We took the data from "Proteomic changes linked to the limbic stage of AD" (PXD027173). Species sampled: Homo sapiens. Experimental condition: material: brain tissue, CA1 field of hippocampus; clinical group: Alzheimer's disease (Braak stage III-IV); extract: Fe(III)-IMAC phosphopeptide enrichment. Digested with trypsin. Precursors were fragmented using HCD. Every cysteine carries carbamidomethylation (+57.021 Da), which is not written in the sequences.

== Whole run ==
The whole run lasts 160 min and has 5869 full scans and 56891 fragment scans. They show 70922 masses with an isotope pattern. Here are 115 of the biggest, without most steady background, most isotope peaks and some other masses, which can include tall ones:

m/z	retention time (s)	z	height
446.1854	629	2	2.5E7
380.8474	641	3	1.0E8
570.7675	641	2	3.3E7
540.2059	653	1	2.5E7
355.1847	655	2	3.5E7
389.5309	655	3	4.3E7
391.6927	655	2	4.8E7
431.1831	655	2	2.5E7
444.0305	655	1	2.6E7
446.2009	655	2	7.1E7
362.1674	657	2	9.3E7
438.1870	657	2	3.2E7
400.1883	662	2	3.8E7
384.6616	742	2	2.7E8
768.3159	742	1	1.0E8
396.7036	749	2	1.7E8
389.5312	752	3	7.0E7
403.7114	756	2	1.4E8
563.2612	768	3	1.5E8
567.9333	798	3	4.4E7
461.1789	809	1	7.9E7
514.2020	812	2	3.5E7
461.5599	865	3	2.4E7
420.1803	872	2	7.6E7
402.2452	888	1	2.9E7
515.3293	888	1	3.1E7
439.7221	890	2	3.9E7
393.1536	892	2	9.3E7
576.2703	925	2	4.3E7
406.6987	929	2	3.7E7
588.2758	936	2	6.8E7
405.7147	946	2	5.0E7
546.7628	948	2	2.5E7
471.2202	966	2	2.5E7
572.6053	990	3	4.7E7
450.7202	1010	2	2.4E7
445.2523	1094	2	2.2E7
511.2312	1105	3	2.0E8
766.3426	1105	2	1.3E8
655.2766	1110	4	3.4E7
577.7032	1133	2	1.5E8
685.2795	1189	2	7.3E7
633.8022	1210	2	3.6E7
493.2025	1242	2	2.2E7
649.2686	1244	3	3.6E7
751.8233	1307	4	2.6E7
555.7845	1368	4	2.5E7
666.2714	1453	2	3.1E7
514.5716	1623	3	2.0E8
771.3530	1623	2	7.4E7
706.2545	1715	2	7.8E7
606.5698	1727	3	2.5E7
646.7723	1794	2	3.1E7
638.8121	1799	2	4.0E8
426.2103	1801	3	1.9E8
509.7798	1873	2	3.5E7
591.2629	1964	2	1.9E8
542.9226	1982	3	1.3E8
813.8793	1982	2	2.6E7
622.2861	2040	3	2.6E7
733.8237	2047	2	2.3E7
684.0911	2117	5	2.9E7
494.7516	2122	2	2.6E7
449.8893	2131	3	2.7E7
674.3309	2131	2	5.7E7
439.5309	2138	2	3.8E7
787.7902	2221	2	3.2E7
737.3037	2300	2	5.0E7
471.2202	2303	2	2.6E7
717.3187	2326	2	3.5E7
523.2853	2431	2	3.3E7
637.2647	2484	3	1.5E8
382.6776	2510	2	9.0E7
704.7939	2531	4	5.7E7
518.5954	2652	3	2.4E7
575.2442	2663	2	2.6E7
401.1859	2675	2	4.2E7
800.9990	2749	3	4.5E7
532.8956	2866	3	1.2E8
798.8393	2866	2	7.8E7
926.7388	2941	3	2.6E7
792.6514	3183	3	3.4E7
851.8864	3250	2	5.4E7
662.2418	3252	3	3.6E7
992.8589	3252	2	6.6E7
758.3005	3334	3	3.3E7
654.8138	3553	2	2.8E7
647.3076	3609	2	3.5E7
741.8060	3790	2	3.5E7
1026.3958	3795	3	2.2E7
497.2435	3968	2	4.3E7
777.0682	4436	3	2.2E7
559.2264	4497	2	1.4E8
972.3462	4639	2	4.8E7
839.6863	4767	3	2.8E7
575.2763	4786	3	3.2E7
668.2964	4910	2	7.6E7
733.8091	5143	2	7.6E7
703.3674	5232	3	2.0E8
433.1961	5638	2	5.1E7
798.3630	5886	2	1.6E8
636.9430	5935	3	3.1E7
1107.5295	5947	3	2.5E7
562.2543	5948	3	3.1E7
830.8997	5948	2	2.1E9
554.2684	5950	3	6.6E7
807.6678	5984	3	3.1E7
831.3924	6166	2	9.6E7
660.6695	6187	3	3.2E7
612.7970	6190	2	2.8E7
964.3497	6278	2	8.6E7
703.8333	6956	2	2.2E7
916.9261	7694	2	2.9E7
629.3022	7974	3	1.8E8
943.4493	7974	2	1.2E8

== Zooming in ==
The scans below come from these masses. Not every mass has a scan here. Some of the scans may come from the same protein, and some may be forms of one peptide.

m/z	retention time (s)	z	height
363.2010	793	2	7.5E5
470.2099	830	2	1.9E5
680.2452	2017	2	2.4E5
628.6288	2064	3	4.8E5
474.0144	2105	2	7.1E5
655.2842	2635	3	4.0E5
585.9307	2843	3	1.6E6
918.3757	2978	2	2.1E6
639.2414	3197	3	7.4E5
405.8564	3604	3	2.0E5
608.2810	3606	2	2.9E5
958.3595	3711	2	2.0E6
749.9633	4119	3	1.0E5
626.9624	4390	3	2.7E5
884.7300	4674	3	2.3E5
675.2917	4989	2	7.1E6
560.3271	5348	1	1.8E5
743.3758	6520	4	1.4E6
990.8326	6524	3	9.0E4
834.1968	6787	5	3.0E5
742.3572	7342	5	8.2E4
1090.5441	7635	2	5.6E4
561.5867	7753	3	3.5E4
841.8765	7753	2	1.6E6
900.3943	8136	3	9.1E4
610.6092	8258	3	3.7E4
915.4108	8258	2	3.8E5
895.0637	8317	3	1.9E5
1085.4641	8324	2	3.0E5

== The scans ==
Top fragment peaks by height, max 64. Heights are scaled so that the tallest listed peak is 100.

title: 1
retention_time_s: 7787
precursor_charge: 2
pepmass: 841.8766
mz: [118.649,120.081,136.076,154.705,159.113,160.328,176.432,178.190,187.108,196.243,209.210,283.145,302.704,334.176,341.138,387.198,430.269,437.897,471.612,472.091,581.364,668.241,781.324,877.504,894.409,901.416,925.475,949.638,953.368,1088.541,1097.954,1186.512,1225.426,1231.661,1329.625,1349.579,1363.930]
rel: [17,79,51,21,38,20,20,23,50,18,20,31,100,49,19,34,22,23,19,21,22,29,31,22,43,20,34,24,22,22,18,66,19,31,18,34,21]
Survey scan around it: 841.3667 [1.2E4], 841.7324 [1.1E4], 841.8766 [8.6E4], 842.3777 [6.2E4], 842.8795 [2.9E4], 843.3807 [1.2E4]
Ions assigned:
immonium F	120.081
immonium Y	136.076
a(2)+	159.113
b(2)+	187.108
b(3)+	334.176
y(3)+	387.198
y(5)+	668.241
y(6)+	781.324
y(7)+	894.409
y(8)-H3PO4+	925.475
y(9)-H3PO4+	1088.541
y(9)+	1186.512
y(10)+	1349.579
Proposed peptide: SVFYYEILNS[+79.9663]PDR [confident, 99%]

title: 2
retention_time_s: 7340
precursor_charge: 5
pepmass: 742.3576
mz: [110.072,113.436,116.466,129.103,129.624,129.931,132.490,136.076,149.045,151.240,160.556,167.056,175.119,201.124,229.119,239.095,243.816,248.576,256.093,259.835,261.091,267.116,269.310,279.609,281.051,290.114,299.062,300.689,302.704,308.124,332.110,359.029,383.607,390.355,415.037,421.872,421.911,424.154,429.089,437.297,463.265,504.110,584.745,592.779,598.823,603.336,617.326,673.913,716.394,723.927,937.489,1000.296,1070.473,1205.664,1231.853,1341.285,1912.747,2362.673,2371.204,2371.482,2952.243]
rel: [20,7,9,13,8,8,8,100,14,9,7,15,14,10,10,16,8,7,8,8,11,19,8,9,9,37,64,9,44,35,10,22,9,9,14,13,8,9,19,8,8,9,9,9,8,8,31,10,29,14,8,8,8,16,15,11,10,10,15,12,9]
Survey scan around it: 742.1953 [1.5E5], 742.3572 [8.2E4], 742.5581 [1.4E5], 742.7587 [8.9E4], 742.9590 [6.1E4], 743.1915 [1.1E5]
Ions assigned:
immonium H	110.072
immonium Y	136.076
y(1)+	175.119
b(3)-H2O+	290.114
b(3)+	308.124
int(TDD)	332.110
int(YME)	424.154
y(11)++	603.336
y(5)+	617.326
y(6)+	716.394
y(13)++	723.927
y(11)+	1205.664
Proposed peptide: GSYMEVEDNRS[+79.9663]QVETDDLILKPGVVHVIDVDR [doubtful, 35%]; GSYMEVEDNRSQVET[+79.9663]DDLILKPGVVHVIDVDR [doubtful, 20%]
Localization is not certain.

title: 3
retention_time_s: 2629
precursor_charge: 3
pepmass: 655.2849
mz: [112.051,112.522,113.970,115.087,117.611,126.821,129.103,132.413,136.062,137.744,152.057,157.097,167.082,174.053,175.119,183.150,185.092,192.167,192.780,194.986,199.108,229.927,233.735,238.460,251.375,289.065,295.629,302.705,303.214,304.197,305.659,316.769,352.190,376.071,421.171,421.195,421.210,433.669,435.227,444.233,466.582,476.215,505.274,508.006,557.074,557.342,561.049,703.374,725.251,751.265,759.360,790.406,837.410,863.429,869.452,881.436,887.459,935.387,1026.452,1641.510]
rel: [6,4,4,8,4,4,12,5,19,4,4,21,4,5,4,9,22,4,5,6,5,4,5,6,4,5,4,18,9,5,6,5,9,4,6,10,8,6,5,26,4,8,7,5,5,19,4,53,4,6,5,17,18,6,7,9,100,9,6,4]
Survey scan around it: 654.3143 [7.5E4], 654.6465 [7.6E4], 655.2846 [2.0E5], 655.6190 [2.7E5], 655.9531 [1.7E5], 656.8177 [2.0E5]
Ions assigned:
y(1)-H2O+	129.103
y(2)+	303.214
y(6)++	352.190
b(8)-H3PO4++	433.669
y(8)-H2O++	435.227
y(8)++	444.233
y(4)+	505.274
y(6)+	703.374
y(7)+	790.406
y(8)-H2O+	869.452
y(8)+	887.459
Proposed peptide: TSSKES[+79.9663]S[+79.9663]PIPSPTSDRK [doubtful, 15%]; TSS[+79.9663]KESS[+79.9663]PIPSPTSDRK [doubtful, 15%]; TS[+79.9663]SKESS[+79.9663]PIPSPTSDRK [doubtful, 15%]; T[+79.9663]SSKESS[+79.9663]PIPSPTSDRK [doubtful, 10%]
Localization is not certain.

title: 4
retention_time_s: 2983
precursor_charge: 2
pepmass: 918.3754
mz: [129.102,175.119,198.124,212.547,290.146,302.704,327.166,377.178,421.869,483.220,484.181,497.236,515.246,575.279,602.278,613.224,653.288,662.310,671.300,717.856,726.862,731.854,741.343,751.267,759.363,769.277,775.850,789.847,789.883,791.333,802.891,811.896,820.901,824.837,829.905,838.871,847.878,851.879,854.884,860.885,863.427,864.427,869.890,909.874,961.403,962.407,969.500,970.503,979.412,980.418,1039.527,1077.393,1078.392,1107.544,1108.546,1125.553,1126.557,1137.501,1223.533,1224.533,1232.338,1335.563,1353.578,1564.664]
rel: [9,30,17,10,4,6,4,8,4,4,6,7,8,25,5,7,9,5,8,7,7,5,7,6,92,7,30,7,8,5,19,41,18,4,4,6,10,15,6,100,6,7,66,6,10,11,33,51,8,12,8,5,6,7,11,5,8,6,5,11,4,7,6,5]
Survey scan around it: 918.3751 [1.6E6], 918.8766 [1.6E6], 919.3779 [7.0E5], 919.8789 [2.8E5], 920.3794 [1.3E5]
Ions assigned:
y(1)+	175.119
y(2)+	290.146
y(3)+	377.178
b(4)+	484.181
b(5)-H3PO4+	515.246
y(5)+	575.279
b(6)-H3PO4+	602.278
b(5)+	613.224
y(6)+	662.310
y(7)+	759.363
b(7)-H3PO4+	769.277
y(9)+	969.500
b(9)-H3PO4+	979.412
b(9)+	1077.393
b(9)+ M+1	1078.392
y(11)-H3PO4+	1125.553
y(11)+	1223.533
Proposed peptide: TSS[+79.9663]KESS[+79.9663]PIPSPTSDR [doubtful, 35%]; T[+79.9663]SSKESS[+79.9663]PIPSPTSDR [doubtful, 30%]; TS[+79.9663]SKESS[+79.9663]PIPSPTSDR [doubtful, 25%]
Localization is not certain.

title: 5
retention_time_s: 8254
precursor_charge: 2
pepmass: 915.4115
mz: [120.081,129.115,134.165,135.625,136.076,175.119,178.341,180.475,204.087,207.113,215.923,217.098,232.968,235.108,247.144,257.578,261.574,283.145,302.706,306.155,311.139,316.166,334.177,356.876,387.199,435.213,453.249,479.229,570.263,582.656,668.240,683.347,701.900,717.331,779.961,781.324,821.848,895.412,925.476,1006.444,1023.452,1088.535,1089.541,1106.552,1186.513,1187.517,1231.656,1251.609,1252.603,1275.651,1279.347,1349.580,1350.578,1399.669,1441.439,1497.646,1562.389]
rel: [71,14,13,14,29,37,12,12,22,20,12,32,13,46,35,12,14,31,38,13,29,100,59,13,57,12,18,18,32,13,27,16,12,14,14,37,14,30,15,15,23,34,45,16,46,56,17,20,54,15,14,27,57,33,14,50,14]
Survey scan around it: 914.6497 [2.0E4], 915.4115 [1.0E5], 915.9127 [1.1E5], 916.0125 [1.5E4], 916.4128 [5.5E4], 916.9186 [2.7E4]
Against scan 1, this peptide measures about 147.07 Da heavier. Shared peaks include scan 1's y(3)+, y(5)+, y(6)+, y(9)+ and y(10)+. Moved by the same mass: scan 1's b(2)+ to 334.177 (b(3)+ here).
Ions assigned:
immonium F	120.081
immonium R	129.115
immonium Y	136.076
y(1)+	175.119
a(2)+	207.113
b(2)-H2O+	217.098
b(2)+	235.108
int(VF)	247.144
int(FY-CO)	283.145
int(FY)	311.139
b(3)-H2O+	316.166
b(3)+	334.177
y(3)+	387.199
y(5)-H3PO4+	570.263
y(5)+	668.240
y(6)-H3PO4+	683.347
y(6)+	781.324
y(8)-H3PO4+	925.476
y(8)+	1023.452
y(9)-H3PO4+	1088.535
y(9)-H3PO4+ M+1	1089.541
y(9)+	1186.513
y(9)+ M+1	1187.517
y(10)-H3PO4+	1251.609
y(10)+	1349.580
Proposed peptide: FSVFYYEILNS[+79.9663]PDR [confident, 99%]

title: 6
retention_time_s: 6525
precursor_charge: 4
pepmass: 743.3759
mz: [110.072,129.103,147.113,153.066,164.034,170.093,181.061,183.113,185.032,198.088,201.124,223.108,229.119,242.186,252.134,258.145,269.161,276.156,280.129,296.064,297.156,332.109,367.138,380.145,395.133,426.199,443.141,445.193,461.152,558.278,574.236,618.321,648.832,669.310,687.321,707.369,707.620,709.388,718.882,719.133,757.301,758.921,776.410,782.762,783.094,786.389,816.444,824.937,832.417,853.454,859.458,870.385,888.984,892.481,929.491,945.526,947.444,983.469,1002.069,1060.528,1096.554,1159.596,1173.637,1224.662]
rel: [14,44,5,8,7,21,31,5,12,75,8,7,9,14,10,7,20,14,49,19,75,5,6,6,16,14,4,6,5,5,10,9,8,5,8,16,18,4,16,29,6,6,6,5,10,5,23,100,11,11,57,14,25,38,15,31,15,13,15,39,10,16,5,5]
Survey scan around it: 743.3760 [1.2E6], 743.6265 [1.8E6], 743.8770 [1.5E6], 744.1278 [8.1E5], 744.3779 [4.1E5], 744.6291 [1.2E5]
Ions assigned:
immonium H	110.072
y(1)-H2O+	129.103
y(1)+	147.113
b(2)-H3PO4+	198.088
int(VE-CO)	201.124
int(VE)	229.119
int(LK)	242.186
y(2)-H2O+	258.145
y(2)+	276.156
b(2)+	296.064
b(3)-H3PO4+	297.156
int(TDD)	332.109
a(3)+	367.138
b(3)+	395.133
b(4)-H3PO4+	426.199
y(4)-NH3+	445.193
int(ETDD)	461.152
y(5)+	618.321
y(11)++	648.832
prec-H3PO4++++	718.882
prec-H3PO4++++ M+1	719.133
b(7)-H3PO4+	757.301
y(14)++	776.410
y(21)+++	782.762
y(21)+++ M+1	783.094
y(22)+++	816.444
y(15)++	824.937
y(7)+	832.417
y(23)+++	859.458
b(8)-H3PO4+	870.385
y(16)++	888.984
y(24)+++	892.481
y(17)++	945.526
y(8)+	947.444
b(9)-H3PO4+	983.469
y(18)++	1002.069
y(9)+	1060.528
b(10)-H3PO4+	1096.554
y(10)+	1159.596
y(21)++	1173.637
Proposed peptide: S[+79.9663]QVETDDLILKPGVVHVIDVDRGEEK [confident, 99%]

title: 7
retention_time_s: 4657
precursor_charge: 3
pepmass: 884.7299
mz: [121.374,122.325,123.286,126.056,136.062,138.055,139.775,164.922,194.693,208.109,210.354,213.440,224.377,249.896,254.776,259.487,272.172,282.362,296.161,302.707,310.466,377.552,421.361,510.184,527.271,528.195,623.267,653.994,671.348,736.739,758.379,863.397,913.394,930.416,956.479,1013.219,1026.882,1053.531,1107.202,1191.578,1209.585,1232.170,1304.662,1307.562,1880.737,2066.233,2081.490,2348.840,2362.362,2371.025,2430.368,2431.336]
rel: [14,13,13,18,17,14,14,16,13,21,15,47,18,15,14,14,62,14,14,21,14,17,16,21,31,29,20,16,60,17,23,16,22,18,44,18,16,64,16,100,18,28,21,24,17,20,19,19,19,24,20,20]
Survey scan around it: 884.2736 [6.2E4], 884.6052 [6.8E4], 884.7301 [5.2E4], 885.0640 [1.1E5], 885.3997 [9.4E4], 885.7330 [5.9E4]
Ions assigned:
y(2)+	272.172
int(PPT)	296.161
y(10)++	527.271
b(5)-NH3+	528.195
y(6)+	671.348
y(7)+	758.379
b(9)-NH3+	913.394
b(9)+	930.416
y(9)+	956.479
y(10)+	1053.531
y(12)-H3PO4+	1209.585
y(12)+	1307.562
Proposed peptide: QAEDTISNASSQLSS[+79.9663]PPTSPQSSPR [leaning, 75%]; QAEDTISNASSQLS[+79.9663]SPPTSPQSSPR [doubtful, 15%]
Localization is not certain.

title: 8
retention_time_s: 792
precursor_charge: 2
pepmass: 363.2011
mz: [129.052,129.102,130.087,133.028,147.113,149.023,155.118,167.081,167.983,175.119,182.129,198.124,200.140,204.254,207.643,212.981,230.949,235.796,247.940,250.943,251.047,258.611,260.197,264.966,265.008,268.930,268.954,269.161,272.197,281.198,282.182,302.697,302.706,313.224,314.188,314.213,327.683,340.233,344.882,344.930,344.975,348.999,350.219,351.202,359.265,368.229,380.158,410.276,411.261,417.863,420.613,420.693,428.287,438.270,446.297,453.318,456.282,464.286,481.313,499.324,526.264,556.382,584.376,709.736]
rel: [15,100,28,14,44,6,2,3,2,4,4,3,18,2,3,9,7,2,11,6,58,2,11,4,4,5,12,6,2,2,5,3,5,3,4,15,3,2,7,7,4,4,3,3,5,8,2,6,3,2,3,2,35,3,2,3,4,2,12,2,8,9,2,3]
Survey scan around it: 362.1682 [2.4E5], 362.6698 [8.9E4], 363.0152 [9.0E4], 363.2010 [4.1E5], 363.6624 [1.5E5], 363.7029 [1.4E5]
Ions assigned: none made
Proposed peptide: none found

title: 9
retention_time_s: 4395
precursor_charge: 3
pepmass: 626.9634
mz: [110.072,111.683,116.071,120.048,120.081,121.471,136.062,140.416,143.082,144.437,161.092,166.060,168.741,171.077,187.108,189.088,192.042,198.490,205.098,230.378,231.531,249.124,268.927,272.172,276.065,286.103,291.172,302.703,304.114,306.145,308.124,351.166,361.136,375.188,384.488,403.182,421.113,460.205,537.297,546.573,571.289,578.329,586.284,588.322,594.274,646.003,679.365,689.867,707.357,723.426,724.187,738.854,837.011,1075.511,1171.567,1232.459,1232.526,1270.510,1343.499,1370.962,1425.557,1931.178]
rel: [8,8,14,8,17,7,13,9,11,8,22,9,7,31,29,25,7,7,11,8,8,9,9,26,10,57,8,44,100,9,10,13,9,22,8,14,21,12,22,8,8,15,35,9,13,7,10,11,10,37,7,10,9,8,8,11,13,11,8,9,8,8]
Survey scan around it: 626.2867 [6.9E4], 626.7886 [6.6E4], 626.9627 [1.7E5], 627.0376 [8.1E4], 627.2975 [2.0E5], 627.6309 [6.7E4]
Ions assigned:
immonium F	120.081
a(2)+	161.092
b(2)-H2O+	171.077
b(2)+	189.088
int(GF)	205.098
int(FT)	249.124
y(2)+	272.172
b(3)-H2O+	286.103
b(3)+	304.114
int(GFT)	306.145
a(4)+	375.188
b(4)+	403.182
b(5)+	460.205
y(10)-H3PO4++	537.297
y(10)++	586.284
y(13)-H3PO4++	689.867
y(6)+	723.426
y(13)++	738.854
y(10)+	1171.567
Proposed peptide: STDVGFTPPSS[+79.9663]PPTRPR [leaning, 75%]; STDVGFTPPS[+79.9663]SPPTRPR [doubtful, 15%]
Localization is not certain.

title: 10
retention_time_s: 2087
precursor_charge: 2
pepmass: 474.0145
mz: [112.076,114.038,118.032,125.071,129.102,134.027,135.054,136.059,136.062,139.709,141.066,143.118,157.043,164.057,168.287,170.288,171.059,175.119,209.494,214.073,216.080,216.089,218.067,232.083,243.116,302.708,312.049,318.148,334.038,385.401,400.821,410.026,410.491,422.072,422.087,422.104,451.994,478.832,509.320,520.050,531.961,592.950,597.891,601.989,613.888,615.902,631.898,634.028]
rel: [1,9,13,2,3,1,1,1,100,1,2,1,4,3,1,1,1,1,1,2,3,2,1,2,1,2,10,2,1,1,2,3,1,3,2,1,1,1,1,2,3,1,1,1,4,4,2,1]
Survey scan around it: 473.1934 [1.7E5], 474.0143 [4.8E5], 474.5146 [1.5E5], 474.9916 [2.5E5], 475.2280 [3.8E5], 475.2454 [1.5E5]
Ions assigned: none made
Proposed peptide: not identified

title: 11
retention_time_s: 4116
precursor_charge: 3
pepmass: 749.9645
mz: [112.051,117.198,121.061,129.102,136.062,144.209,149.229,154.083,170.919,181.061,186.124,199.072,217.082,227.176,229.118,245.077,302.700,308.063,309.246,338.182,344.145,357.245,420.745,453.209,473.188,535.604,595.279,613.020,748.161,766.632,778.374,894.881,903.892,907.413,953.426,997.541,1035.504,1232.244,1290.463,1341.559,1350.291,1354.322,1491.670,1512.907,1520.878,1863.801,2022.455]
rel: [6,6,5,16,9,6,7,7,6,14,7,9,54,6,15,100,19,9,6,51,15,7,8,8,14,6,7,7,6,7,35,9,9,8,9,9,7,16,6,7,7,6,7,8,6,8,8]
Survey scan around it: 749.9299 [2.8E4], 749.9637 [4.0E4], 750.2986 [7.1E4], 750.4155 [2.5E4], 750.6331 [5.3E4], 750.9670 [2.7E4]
Ions assigned:
a(2)+	217.082
int(EV)	229.118
b(2)+	245.077
y(2)+	338.182
b(3)+	344.145
y(3)+	453.209
b(4)+	473.188
y(6)+	778.374
y(15)-H3PO4++	903.892
y(7)+	907.413
y(16)-H3PO4++	953.426
y(8)+	1035.504
Proposed peptide: DEVEVS[+79.9663]DDDEKEPEVDYR [fairly confident, 90%]

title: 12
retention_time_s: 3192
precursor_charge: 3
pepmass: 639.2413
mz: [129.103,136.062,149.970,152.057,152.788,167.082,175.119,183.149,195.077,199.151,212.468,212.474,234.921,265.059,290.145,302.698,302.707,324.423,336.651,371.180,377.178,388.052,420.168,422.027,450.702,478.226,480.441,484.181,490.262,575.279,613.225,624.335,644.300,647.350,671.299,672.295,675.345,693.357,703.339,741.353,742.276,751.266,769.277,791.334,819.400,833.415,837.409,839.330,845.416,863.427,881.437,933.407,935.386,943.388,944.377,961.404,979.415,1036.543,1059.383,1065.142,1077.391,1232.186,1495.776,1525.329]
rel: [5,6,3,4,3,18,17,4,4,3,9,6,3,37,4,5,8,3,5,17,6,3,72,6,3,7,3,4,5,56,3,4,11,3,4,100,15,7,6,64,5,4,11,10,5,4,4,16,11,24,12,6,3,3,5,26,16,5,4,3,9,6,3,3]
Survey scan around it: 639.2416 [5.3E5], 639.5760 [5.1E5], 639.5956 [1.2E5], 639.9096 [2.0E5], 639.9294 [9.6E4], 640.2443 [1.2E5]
Ions assigned:
y(1)+	175.119
int(S[+79.9663]P)	265.059
y(2)+	290.145
y(7)-H3PO4++	371.180
y(3)+	377.178
y(7)++	420.168
y(4)+	478.226
b(4)+	484.181
y(5)+	575.279
b(5)+	613.225
y(6)-H3PO4+	644.300
y(7)-H3PO4+	741.353
y(6)+	742.276
b(7)-H3PO4+	769.277
y(7)+	839.330
y(8)-NH3+	935.386
b(9)-H3PO4+	979.415
b(9)-H2O+	1059.383
b(9)+	1077.391
Proposed peptide: TS[+79.9663]SKESS[+79.9663]PIPS[+79.9663]PTSDR [doubtful, 30%]; T[+79.9663]SSKESS[+79.9663]PIPS[+79.9663]PTSDR [doubtful, 30%]; TSS[+79.9663]KESS[+79.9663]PIPS[+79.9663]PTSDR [doubtful, 15%]; T[+79.9663]SSKES[+79.9663]SPIPS[+79.9663]PTSDR [doubtful, 10%]
Localization is not certain.

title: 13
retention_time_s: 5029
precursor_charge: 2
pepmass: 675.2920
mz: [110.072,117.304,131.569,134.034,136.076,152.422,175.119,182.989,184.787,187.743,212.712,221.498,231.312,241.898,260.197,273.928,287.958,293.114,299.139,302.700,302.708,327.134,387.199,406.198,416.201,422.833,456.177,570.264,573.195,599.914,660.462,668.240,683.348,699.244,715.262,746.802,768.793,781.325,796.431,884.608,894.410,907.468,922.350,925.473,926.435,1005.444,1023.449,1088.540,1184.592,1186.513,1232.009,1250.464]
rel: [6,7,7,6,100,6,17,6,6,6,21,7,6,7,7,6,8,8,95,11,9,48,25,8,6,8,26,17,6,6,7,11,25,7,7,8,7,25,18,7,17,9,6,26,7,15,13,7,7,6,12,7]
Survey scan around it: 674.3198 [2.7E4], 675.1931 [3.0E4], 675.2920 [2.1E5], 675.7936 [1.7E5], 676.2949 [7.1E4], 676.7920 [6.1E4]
Against scan 1, the neutral mass is about 333.17 Da lighter. Shared peaks include scan 1's y(3)+, y(5)+, y(6)+, y(7)+ and y(9)+.
Ions assigned:
immonium Y	136.076
y(1)+	175.119
int(YE)	293.114
a(2)+	299.139
b(2)+	327.134
y(3)+	387.199
int(YEI)	406.198
b(3)+	456.177
y(5)-H3PO4+	570.264
y(5)+	668.240
y(6)-H3PO4+	683.348
y(6)+	781.325
y(7)-H3PO4+	796.431
y(7)+	894.410
y(8)-H3PO4+	925.473
y(8)-H2O+	1005.444
y(8)+	1023.449
y(9)-H3PO4+	1088.540
y(9)+	1186.513
Proposed peptide: YYEILNS[+79.9663]PDR [confident, 99%]

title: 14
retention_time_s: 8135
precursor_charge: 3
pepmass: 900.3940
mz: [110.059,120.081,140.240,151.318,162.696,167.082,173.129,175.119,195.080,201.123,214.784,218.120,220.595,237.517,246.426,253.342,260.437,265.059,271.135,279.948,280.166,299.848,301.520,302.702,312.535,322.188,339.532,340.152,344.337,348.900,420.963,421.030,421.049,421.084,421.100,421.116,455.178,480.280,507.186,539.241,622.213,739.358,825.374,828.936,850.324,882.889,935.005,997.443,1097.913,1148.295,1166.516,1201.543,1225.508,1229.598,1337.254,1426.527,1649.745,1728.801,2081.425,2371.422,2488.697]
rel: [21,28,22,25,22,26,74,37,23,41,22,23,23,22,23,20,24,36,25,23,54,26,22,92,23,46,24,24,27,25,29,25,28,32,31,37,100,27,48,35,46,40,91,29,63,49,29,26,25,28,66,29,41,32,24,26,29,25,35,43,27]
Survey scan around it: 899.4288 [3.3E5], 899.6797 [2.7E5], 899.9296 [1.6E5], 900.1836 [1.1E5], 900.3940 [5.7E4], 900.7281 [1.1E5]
Ions assigned:
immonium F	120.081
a(2)+	173.129
y(1)+	175.119
b(2)+	201.123
b(3)-H2O+	280.166
y(2)+	322.188
b(5)-H3PO4+	480.280
int(PS[+79.9663]LE)	507.186
y(4)+	539.241
int(PS[+79.9663]LED)	622.213
y(6)+	739.358
y(14)++	825.374
y(15)++	882.889
y(10)+	1225.508
y(14)+	1649.745
Proposed peptide: SLPS[+79.9663]LEDIDPDVLDSM[+15.9949]HSLGCFR [fairly confident, 85%]

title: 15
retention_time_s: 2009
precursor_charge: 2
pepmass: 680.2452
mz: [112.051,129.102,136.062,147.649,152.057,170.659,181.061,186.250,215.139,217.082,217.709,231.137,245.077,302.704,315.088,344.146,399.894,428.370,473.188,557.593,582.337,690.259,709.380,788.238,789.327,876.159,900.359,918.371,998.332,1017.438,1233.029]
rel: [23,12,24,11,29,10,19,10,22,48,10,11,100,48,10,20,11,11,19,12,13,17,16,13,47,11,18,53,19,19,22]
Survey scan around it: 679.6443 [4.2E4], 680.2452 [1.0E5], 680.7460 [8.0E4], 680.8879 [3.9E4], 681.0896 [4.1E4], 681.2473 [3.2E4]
Compared with scan 11, the neutral mass is about 888.40 Da lighter. Recurring here: that scan's b(2)+, b(3)+ and b(4)+.
Ions assigned:
y(1)-H2O+	129.102
a(2)+	217.082
b(2)+	245.077
b(3)+	344.146
b(4)+	473.188
y(6)-H3PO4+	690.259
y(6)+	788.238
y(7)-H3PO4+	789.327
y(8)-H3PO4+	918.371
y(8)-H2O+	998.332
y(9)-H3PO4+	1017.438
Proposed peptide: DEVEVS[+79.9663]DDDEK [fairly confident, 90%]

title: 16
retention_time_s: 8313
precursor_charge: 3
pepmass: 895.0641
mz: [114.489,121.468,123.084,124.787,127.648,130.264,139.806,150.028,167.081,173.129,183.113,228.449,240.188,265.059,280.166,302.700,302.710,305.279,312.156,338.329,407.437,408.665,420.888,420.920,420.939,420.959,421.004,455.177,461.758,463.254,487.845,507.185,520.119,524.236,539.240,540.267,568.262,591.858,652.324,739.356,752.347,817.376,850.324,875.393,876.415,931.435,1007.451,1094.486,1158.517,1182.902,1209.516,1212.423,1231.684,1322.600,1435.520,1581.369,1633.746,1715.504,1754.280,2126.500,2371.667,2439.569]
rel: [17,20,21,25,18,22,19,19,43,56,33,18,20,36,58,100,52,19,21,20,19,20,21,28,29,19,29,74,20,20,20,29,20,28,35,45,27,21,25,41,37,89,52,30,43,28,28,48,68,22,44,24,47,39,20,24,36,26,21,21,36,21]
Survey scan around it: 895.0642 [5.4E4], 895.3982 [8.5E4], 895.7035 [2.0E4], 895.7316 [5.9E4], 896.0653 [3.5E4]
Compared with scan 14, this peptide measures about 15.99 Da lighter. Shared peaks include that scan's y(4)+ and y(6)+. Moved by the same mass, divided by the ion's charge: scan 14's y(10)+ to 1209.516, y(14)+ to 1633.746, y(14)++ to 817.376.
Ions assigned:
b(2)-H3PO4+	183.113
b(3)-H3PO4+	280.166
int(PDV)	312.156
y(4)+	539.240
int(PDVLD)	540.267
y(5)+	652.324
y(6)+	739.356
y(14)++	817.376
y(7)+	876.415
y(16)++	931.435
y(8)+	1007.451
y(9)+	1094.486
y(10)+	1209.516
y(11)+	1322.600
y(14)+	1633.746
Proposed peptide: S[+79.9663]LPSLEDIDPDVLDSMHSLGCFR [leaning, 75%]; SLPS[+79.9663]LEDIDPDVLDSMHSLGCFR [doubtful, 25%]
Localization is not certain.

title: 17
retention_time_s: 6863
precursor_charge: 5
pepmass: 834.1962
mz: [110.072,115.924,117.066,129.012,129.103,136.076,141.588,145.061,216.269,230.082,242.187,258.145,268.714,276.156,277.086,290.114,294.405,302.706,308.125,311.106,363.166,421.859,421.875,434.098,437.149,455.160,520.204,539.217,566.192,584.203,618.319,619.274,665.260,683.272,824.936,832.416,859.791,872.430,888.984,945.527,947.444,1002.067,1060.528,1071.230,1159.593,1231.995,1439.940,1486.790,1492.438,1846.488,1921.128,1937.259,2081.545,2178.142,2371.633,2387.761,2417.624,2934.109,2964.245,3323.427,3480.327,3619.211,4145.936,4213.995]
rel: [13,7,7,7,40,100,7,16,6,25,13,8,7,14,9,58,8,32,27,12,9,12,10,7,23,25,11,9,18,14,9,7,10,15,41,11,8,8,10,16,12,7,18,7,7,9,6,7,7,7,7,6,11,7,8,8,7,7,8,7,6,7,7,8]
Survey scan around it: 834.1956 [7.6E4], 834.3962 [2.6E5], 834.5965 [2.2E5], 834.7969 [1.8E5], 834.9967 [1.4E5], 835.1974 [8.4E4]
Relative to scan 6, the neutral mass is about 1196.47 Da heavier. Shared peaks include that scan's y(7)+, y(8)+, y(9)+, y(10)+, y(15)++, y(16)++, y(17)++ and y(18)++.
Ions assigned:
immonium H	110.072
a(2)+	117.066
y(1)-H2O+	129.103
immonium Y	136.076
b(2)+	145.061
int(LK)	242.187
y(2)-H2O+	258.145
y(2)+	276.156
int(M[+15.9949]E)	277.086
b(3)-H2O+	290.114
b(3)+	308.125
int(YM[+15.9949])	311.106
b(4)-H2O+	437.149
b(4)+	455.160
b(5)-CH4SO+	520.204
int(YM[+15.9949]EV)	539.217
b(5)-H2O+	566.192
b(5)+	584.203
y(5)+	618.319
b(6)-CH4SO+	619.274
b(6)-H2O+	665.260
b(6)+	683.272
y(15)++	824.936
y(7)+	832.416
y(16)++	888.984
y(17)++	945.527
y(8)+	947.444
y(18)++	1002.067
y(9)+	1060.528
y(10)+	1159.593
Proposed peptide: GSYM[+15.9949]EVEDNRS[+79.9663]QVETDDLILKPGVVHVIDVDRGEEK [tentative, 60%]; GSYM[+15.9949]EVEDNRSQVET[+79.9663]DDLILKPGVVHVIDVDRGEEK [doubtful, 30%]
Localization is not certain.

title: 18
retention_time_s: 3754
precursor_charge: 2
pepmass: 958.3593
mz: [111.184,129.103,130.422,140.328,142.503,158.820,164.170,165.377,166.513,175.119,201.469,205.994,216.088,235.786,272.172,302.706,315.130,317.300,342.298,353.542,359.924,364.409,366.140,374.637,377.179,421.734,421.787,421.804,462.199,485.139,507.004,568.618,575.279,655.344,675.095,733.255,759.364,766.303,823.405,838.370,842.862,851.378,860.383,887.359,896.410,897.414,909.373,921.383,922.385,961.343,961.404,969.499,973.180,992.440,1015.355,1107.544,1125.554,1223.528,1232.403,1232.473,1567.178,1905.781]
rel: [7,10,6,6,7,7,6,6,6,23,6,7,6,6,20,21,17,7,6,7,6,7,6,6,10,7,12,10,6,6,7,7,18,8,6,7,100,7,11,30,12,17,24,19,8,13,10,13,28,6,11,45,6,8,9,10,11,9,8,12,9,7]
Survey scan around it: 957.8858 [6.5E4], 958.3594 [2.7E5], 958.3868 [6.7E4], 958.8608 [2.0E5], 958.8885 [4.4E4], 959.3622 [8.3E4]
Ions assigned:
y(1)+	175.119
y(3)+	377.179
y(5)+	575.279
y(7)+	759.364
prec-H3PO4++	909.373
y(9)+	969.499
y(11)-H3PO4+	1125.554
y(11)+	1223.528
Proposed peptide: T[+79.9663]SS[+79.9663]KESS[+79.9663]PIPSPTSDR [doubtful, 30%]; TS[+79.9663]S[+79.9663]KESS[+79.9663]PIPSPTSDR [doubtful, 30%]; T[+79.9663]S[+79.9663]SKESS[+79.9663]PIPSPTSDR [doubtful, 20%]
Localization is not certain.

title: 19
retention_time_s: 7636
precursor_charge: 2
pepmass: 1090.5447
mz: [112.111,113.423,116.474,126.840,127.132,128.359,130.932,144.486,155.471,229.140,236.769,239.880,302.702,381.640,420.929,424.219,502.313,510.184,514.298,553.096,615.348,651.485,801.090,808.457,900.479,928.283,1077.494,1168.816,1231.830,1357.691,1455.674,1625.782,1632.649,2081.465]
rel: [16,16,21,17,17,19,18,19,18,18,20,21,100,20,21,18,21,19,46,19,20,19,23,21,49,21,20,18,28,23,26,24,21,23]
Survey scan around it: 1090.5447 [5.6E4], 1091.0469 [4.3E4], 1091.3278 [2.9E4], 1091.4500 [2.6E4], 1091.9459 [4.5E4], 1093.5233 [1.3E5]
Ions assigned:
b(5)-H2O+	424.219
y(4)+	514.298
y(5)+	615.348
b(9)-H2O+	808.457
y(8)+	900.479
y(13)-H3PO4+	1357.691
y(13)+	1455.674
y(15)+	1625.782
Proposed peptide: TAPTALGITLSSS[+79.9663]PTSTPELR [tentative, 50%]; TAPTALGITLS[+79.9663]SSPTSTPELR [doubtful, 25%]; TAPTALGITLSS[+79.9663]SPTSTPELR [doubtful, 15%]
Localization is not certain.

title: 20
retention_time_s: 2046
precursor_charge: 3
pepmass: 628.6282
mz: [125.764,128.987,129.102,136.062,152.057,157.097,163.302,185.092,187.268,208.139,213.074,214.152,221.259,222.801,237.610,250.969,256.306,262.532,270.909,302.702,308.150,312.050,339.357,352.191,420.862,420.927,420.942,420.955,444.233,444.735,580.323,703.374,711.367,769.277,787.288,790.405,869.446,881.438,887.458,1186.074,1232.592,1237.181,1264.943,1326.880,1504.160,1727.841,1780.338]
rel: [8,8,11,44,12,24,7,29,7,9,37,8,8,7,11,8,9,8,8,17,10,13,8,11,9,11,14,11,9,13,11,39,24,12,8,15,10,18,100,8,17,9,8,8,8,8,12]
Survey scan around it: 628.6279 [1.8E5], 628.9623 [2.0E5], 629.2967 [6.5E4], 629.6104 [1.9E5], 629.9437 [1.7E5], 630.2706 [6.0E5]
Ions assigned:
y(1)-H2O+	129.102
y(6)++	352.191
y(8)++	444.233
y(6)+	703.374
b(7)-H2O+	769.277
b(7)+	787.288
y(7)+	790.405
y(8)-H2O+	869.446
y(8)+	887.458
Proposed peptide: TS[+79.9663]SKESSPIPSPTSDRK [doubtful, 25%]; TSS[+79.9663]KESSPIPSPTSDRK [doubtful, 20%]; TSSKESS[+79.9663]PIPSPTSDRK [doubtful, 20%]; T[+79.9663]SSKESSPIPSPTSDRK [doubtful, 15%]
Localization is not certain.

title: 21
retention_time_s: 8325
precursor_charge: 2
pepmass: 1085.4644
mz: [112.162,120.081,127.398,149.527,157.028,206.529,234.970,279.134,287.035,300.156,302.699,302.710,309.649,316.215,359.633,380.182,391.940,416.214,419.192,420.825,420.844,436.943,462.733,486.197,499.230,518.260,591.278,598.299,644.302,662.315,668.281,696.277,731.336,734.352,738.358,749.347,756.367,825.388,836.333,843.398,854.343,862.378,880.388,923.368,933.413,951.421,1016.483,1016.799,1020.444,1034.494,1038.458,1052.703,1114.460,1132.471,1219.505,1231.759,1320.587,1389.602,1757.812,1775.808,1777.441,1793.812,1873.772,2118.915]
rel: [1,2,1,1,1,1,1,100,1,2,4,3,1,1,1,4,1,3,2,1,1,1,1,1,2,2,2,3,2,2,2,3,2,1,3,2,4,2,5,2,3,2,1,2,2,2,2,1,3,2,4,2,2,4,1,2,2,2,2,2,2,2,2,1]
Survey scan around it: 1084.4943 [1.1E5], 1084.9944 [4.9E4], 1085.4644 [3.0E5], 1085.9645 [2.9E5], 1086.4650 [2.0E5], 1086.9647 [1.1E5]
Ions assigned: none made
Proposed peptide: no confident match

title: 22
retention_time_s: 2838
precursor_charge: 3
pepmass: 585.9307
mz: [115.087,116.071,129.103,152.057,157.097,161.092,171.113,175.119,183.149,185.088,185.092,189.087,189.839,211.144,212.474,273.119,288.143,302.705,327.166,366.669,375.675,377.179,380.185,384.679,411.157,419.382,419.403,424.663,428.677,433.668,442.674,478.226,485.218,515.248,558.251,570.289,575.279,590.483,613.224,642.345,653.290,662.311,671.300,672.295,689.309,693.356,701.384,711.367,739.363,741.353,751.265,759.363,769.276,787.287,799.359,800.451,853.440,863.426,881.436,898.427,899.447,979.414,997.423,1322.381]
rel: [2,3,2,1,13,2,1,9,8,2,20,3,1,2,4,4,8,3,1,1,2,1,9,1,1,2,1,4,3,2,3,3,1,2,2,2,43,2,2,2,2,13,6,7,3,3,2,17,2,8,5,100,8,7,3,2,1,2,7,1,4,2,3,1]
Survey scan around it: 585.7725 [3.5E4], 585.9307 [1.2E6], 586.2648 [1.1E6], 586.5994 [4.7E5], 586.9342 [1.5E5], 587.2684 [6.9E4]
Ions assigned:
int(SP-CO)	157.097
a(2)+	161.092
y(1)+	175.119
int(PI-CO)	183.149
int(SP)	185.092
b(2)+	189.087
int(PI)	211.144
y(2)-NH3+	273.119
y(5)++	288.143
y(3)+	377.179
y(7)++	380.185
b(8)-H2O++	433.668
b(8)++	442.674
y(4)+	478.226
b(5)-H3PO4+	515.248
y(5)-NH3+	558.251
y(5)+	575.279
b(5)+	613.224
y(6)+	662.311
b(7)-H3PO4+	689.309
y(7)-H2O+	741.353
y(7)+	759.363
b(7)-H2O+	769.276
b(7)+	787.287
b(9)-H3PO4+	899.447
b(9)-H2O+	979.414
b(9)+	997.423
Proposed peptide: TSS[+79.9663]KESSPIPSPTSDR [leaning, 65%]; TSSKESS[+79.9663]PIPSPTSDR [doubtful, 15%]; TSSKES[+79.9663]SPIPSPTSDR [doubtful, 5%]
Localization is not certain.

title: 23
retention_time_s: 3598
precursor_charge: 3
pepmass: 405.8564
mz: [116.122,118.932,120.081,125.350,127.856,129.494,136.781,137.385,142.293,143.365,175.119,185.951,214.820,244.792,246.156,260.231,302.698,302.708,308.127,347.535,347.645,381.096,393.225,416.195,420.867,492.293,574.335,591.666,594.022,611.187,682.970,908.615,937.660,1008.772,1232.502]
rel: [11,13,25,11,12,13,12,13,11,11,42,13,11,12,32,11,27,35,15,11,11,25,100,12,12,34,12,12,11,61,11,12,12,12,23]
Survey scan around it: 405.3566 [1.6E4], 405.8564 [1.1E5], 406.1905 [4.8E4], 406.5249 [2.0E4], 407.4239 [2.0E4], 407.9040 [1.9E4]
Ions assigned:
immonium F	120.081
y(1)+	175.119
y(2)+	246.156
b(2)+	381.096
y(3)+	393.225
y(4)+	492.293
b(4)+	611.187
Proposed peptide: Y[+79.9663]HTEIVFAR [fairly confident, 95%]

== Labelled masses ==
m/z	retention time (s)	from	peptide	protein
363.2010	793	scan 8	not assigned	-
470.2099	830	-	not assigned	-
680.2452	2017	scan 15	DEVEVS[+79.9663]DDDEK	MYLK
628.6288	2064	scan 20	TS[+79.9663]SKESSPIPSPTSDRK (site uncertain)	SPTBN1
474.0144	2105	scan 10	not assigned	-
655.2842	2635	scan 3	TSSKES[+79.9663]S[+79.9663]PIPSPTSDRK (only a guess)	SPTBN1, if the peptide is right
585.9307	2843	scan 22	TSS[+79.9663]KESSPIPSPTSDR (site uncertain)	SPTBN1
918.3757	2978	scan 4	TSS[+79.9663]KESS[+79.9663]PIPSPTSDR (site uncertain)	SPTBN1
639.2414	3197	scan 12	TS[+79.9663]SKESS[+79.9663]PIPS[+79.9663]PTSDR (site uncertain)	SPTBN1
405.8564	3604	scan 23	Y[+79.9663]HTEIVFAR	ATP1A1
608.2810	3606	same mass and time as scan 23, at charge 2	Y[+79.9663]HTEIVFAR	ATP1A1
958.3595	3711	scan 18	T[+79.9663]SS[+79.9663]KESS[+79.9663]PIPSPTSDR (only a guess)	SPTBN1, if the peptide is right
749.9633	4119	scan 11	DEVEVS[+79.9663]DDDEKEPEVDYR	MYLK
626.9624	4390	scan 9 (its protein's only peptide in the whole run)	STDVGFTPPSS[+79.9663]PPTRPR (site uncertain)	KIF21B (rests on one peptide)
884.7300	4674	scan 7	QAEDTISNASSQLSS[+79.9663]PPTSPQSSPR (site uncertain)	RAPGEF2
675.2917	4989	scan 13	YYEILNS[+79.9663]PDR	YWHAE
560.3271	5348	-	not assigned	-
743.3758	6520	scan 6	S[+79.9663]QVETDDLILKPGVVHVIDVDRGEEK	AQP4
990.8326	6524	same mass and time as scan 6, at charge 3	S[+79.9663]QVETDDLILKPGVVHVIDVDRGEEK	AQP4
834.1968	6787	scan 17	GSYM[+15.9949]EVEDNRS[+79.9663]QVETDDLILKPGVVHVIDVDRGEEK (site uncertain)	AQP4
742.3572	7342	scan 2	GSYMEVEDNRS[+79.9663]QVETDDLILKPGVVHVIDVDR (only a guess)	AQP4, if the peptide is right
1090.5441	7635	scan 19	TAPTALGITLSSS[+79.9663]PTSTPELR (site uncertain)	MPDZ
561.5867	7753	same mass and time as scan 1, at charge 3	SVFYYEILNS[+79.9663]PDR	YWHAE
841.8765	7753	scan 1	SVFYYEILNS[+79.9663]PDR	YWHAE
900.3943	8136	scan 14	SLPS[+79.9663]LEDIDPDVLDSM[+15.9949]HSLGCFR	BRSK2
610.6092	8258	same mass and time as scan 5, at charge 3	FSVFYYEILNS[+79.9663]PDR	YWHAE
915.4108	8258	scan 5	FSVFYYEILNS[+79.9663]PDR	YWHAE
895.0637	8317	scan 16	S[+79.9663]LPSLEDIDPDVLDSMHSLGCFR (site uncertain)	BRSK2
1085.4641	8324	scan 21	not assigned	-

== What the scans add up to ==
- Scans 1, 5 and 13: 3 peptides of 14-3-3 protein epsilon (YWHAE, P62258). These scans cover residues 177-190 of its 255 residues.
- Scans 4, 12, 20 and 22: 2 peptides of Spectrin beta chain, non-erythrocytic 1 (SPTBN1, Q01082). These scans cover residues 2159-2175 of its 2364 residues. Scans 3 and 18 may belong here too.
- Scans 6 and 17: 2 peptides of Aquaporin-4 (AQP4, P55087). These scans cover residues 275-310 of its 323 residues. Scan 2 may belong here too.
- Scans 11 and 15: 2 peptides of Myosin light chain kinase, smooth muscle (MYLK, Q15746). These scans cover residues 1433-1450 of its 1914 residues.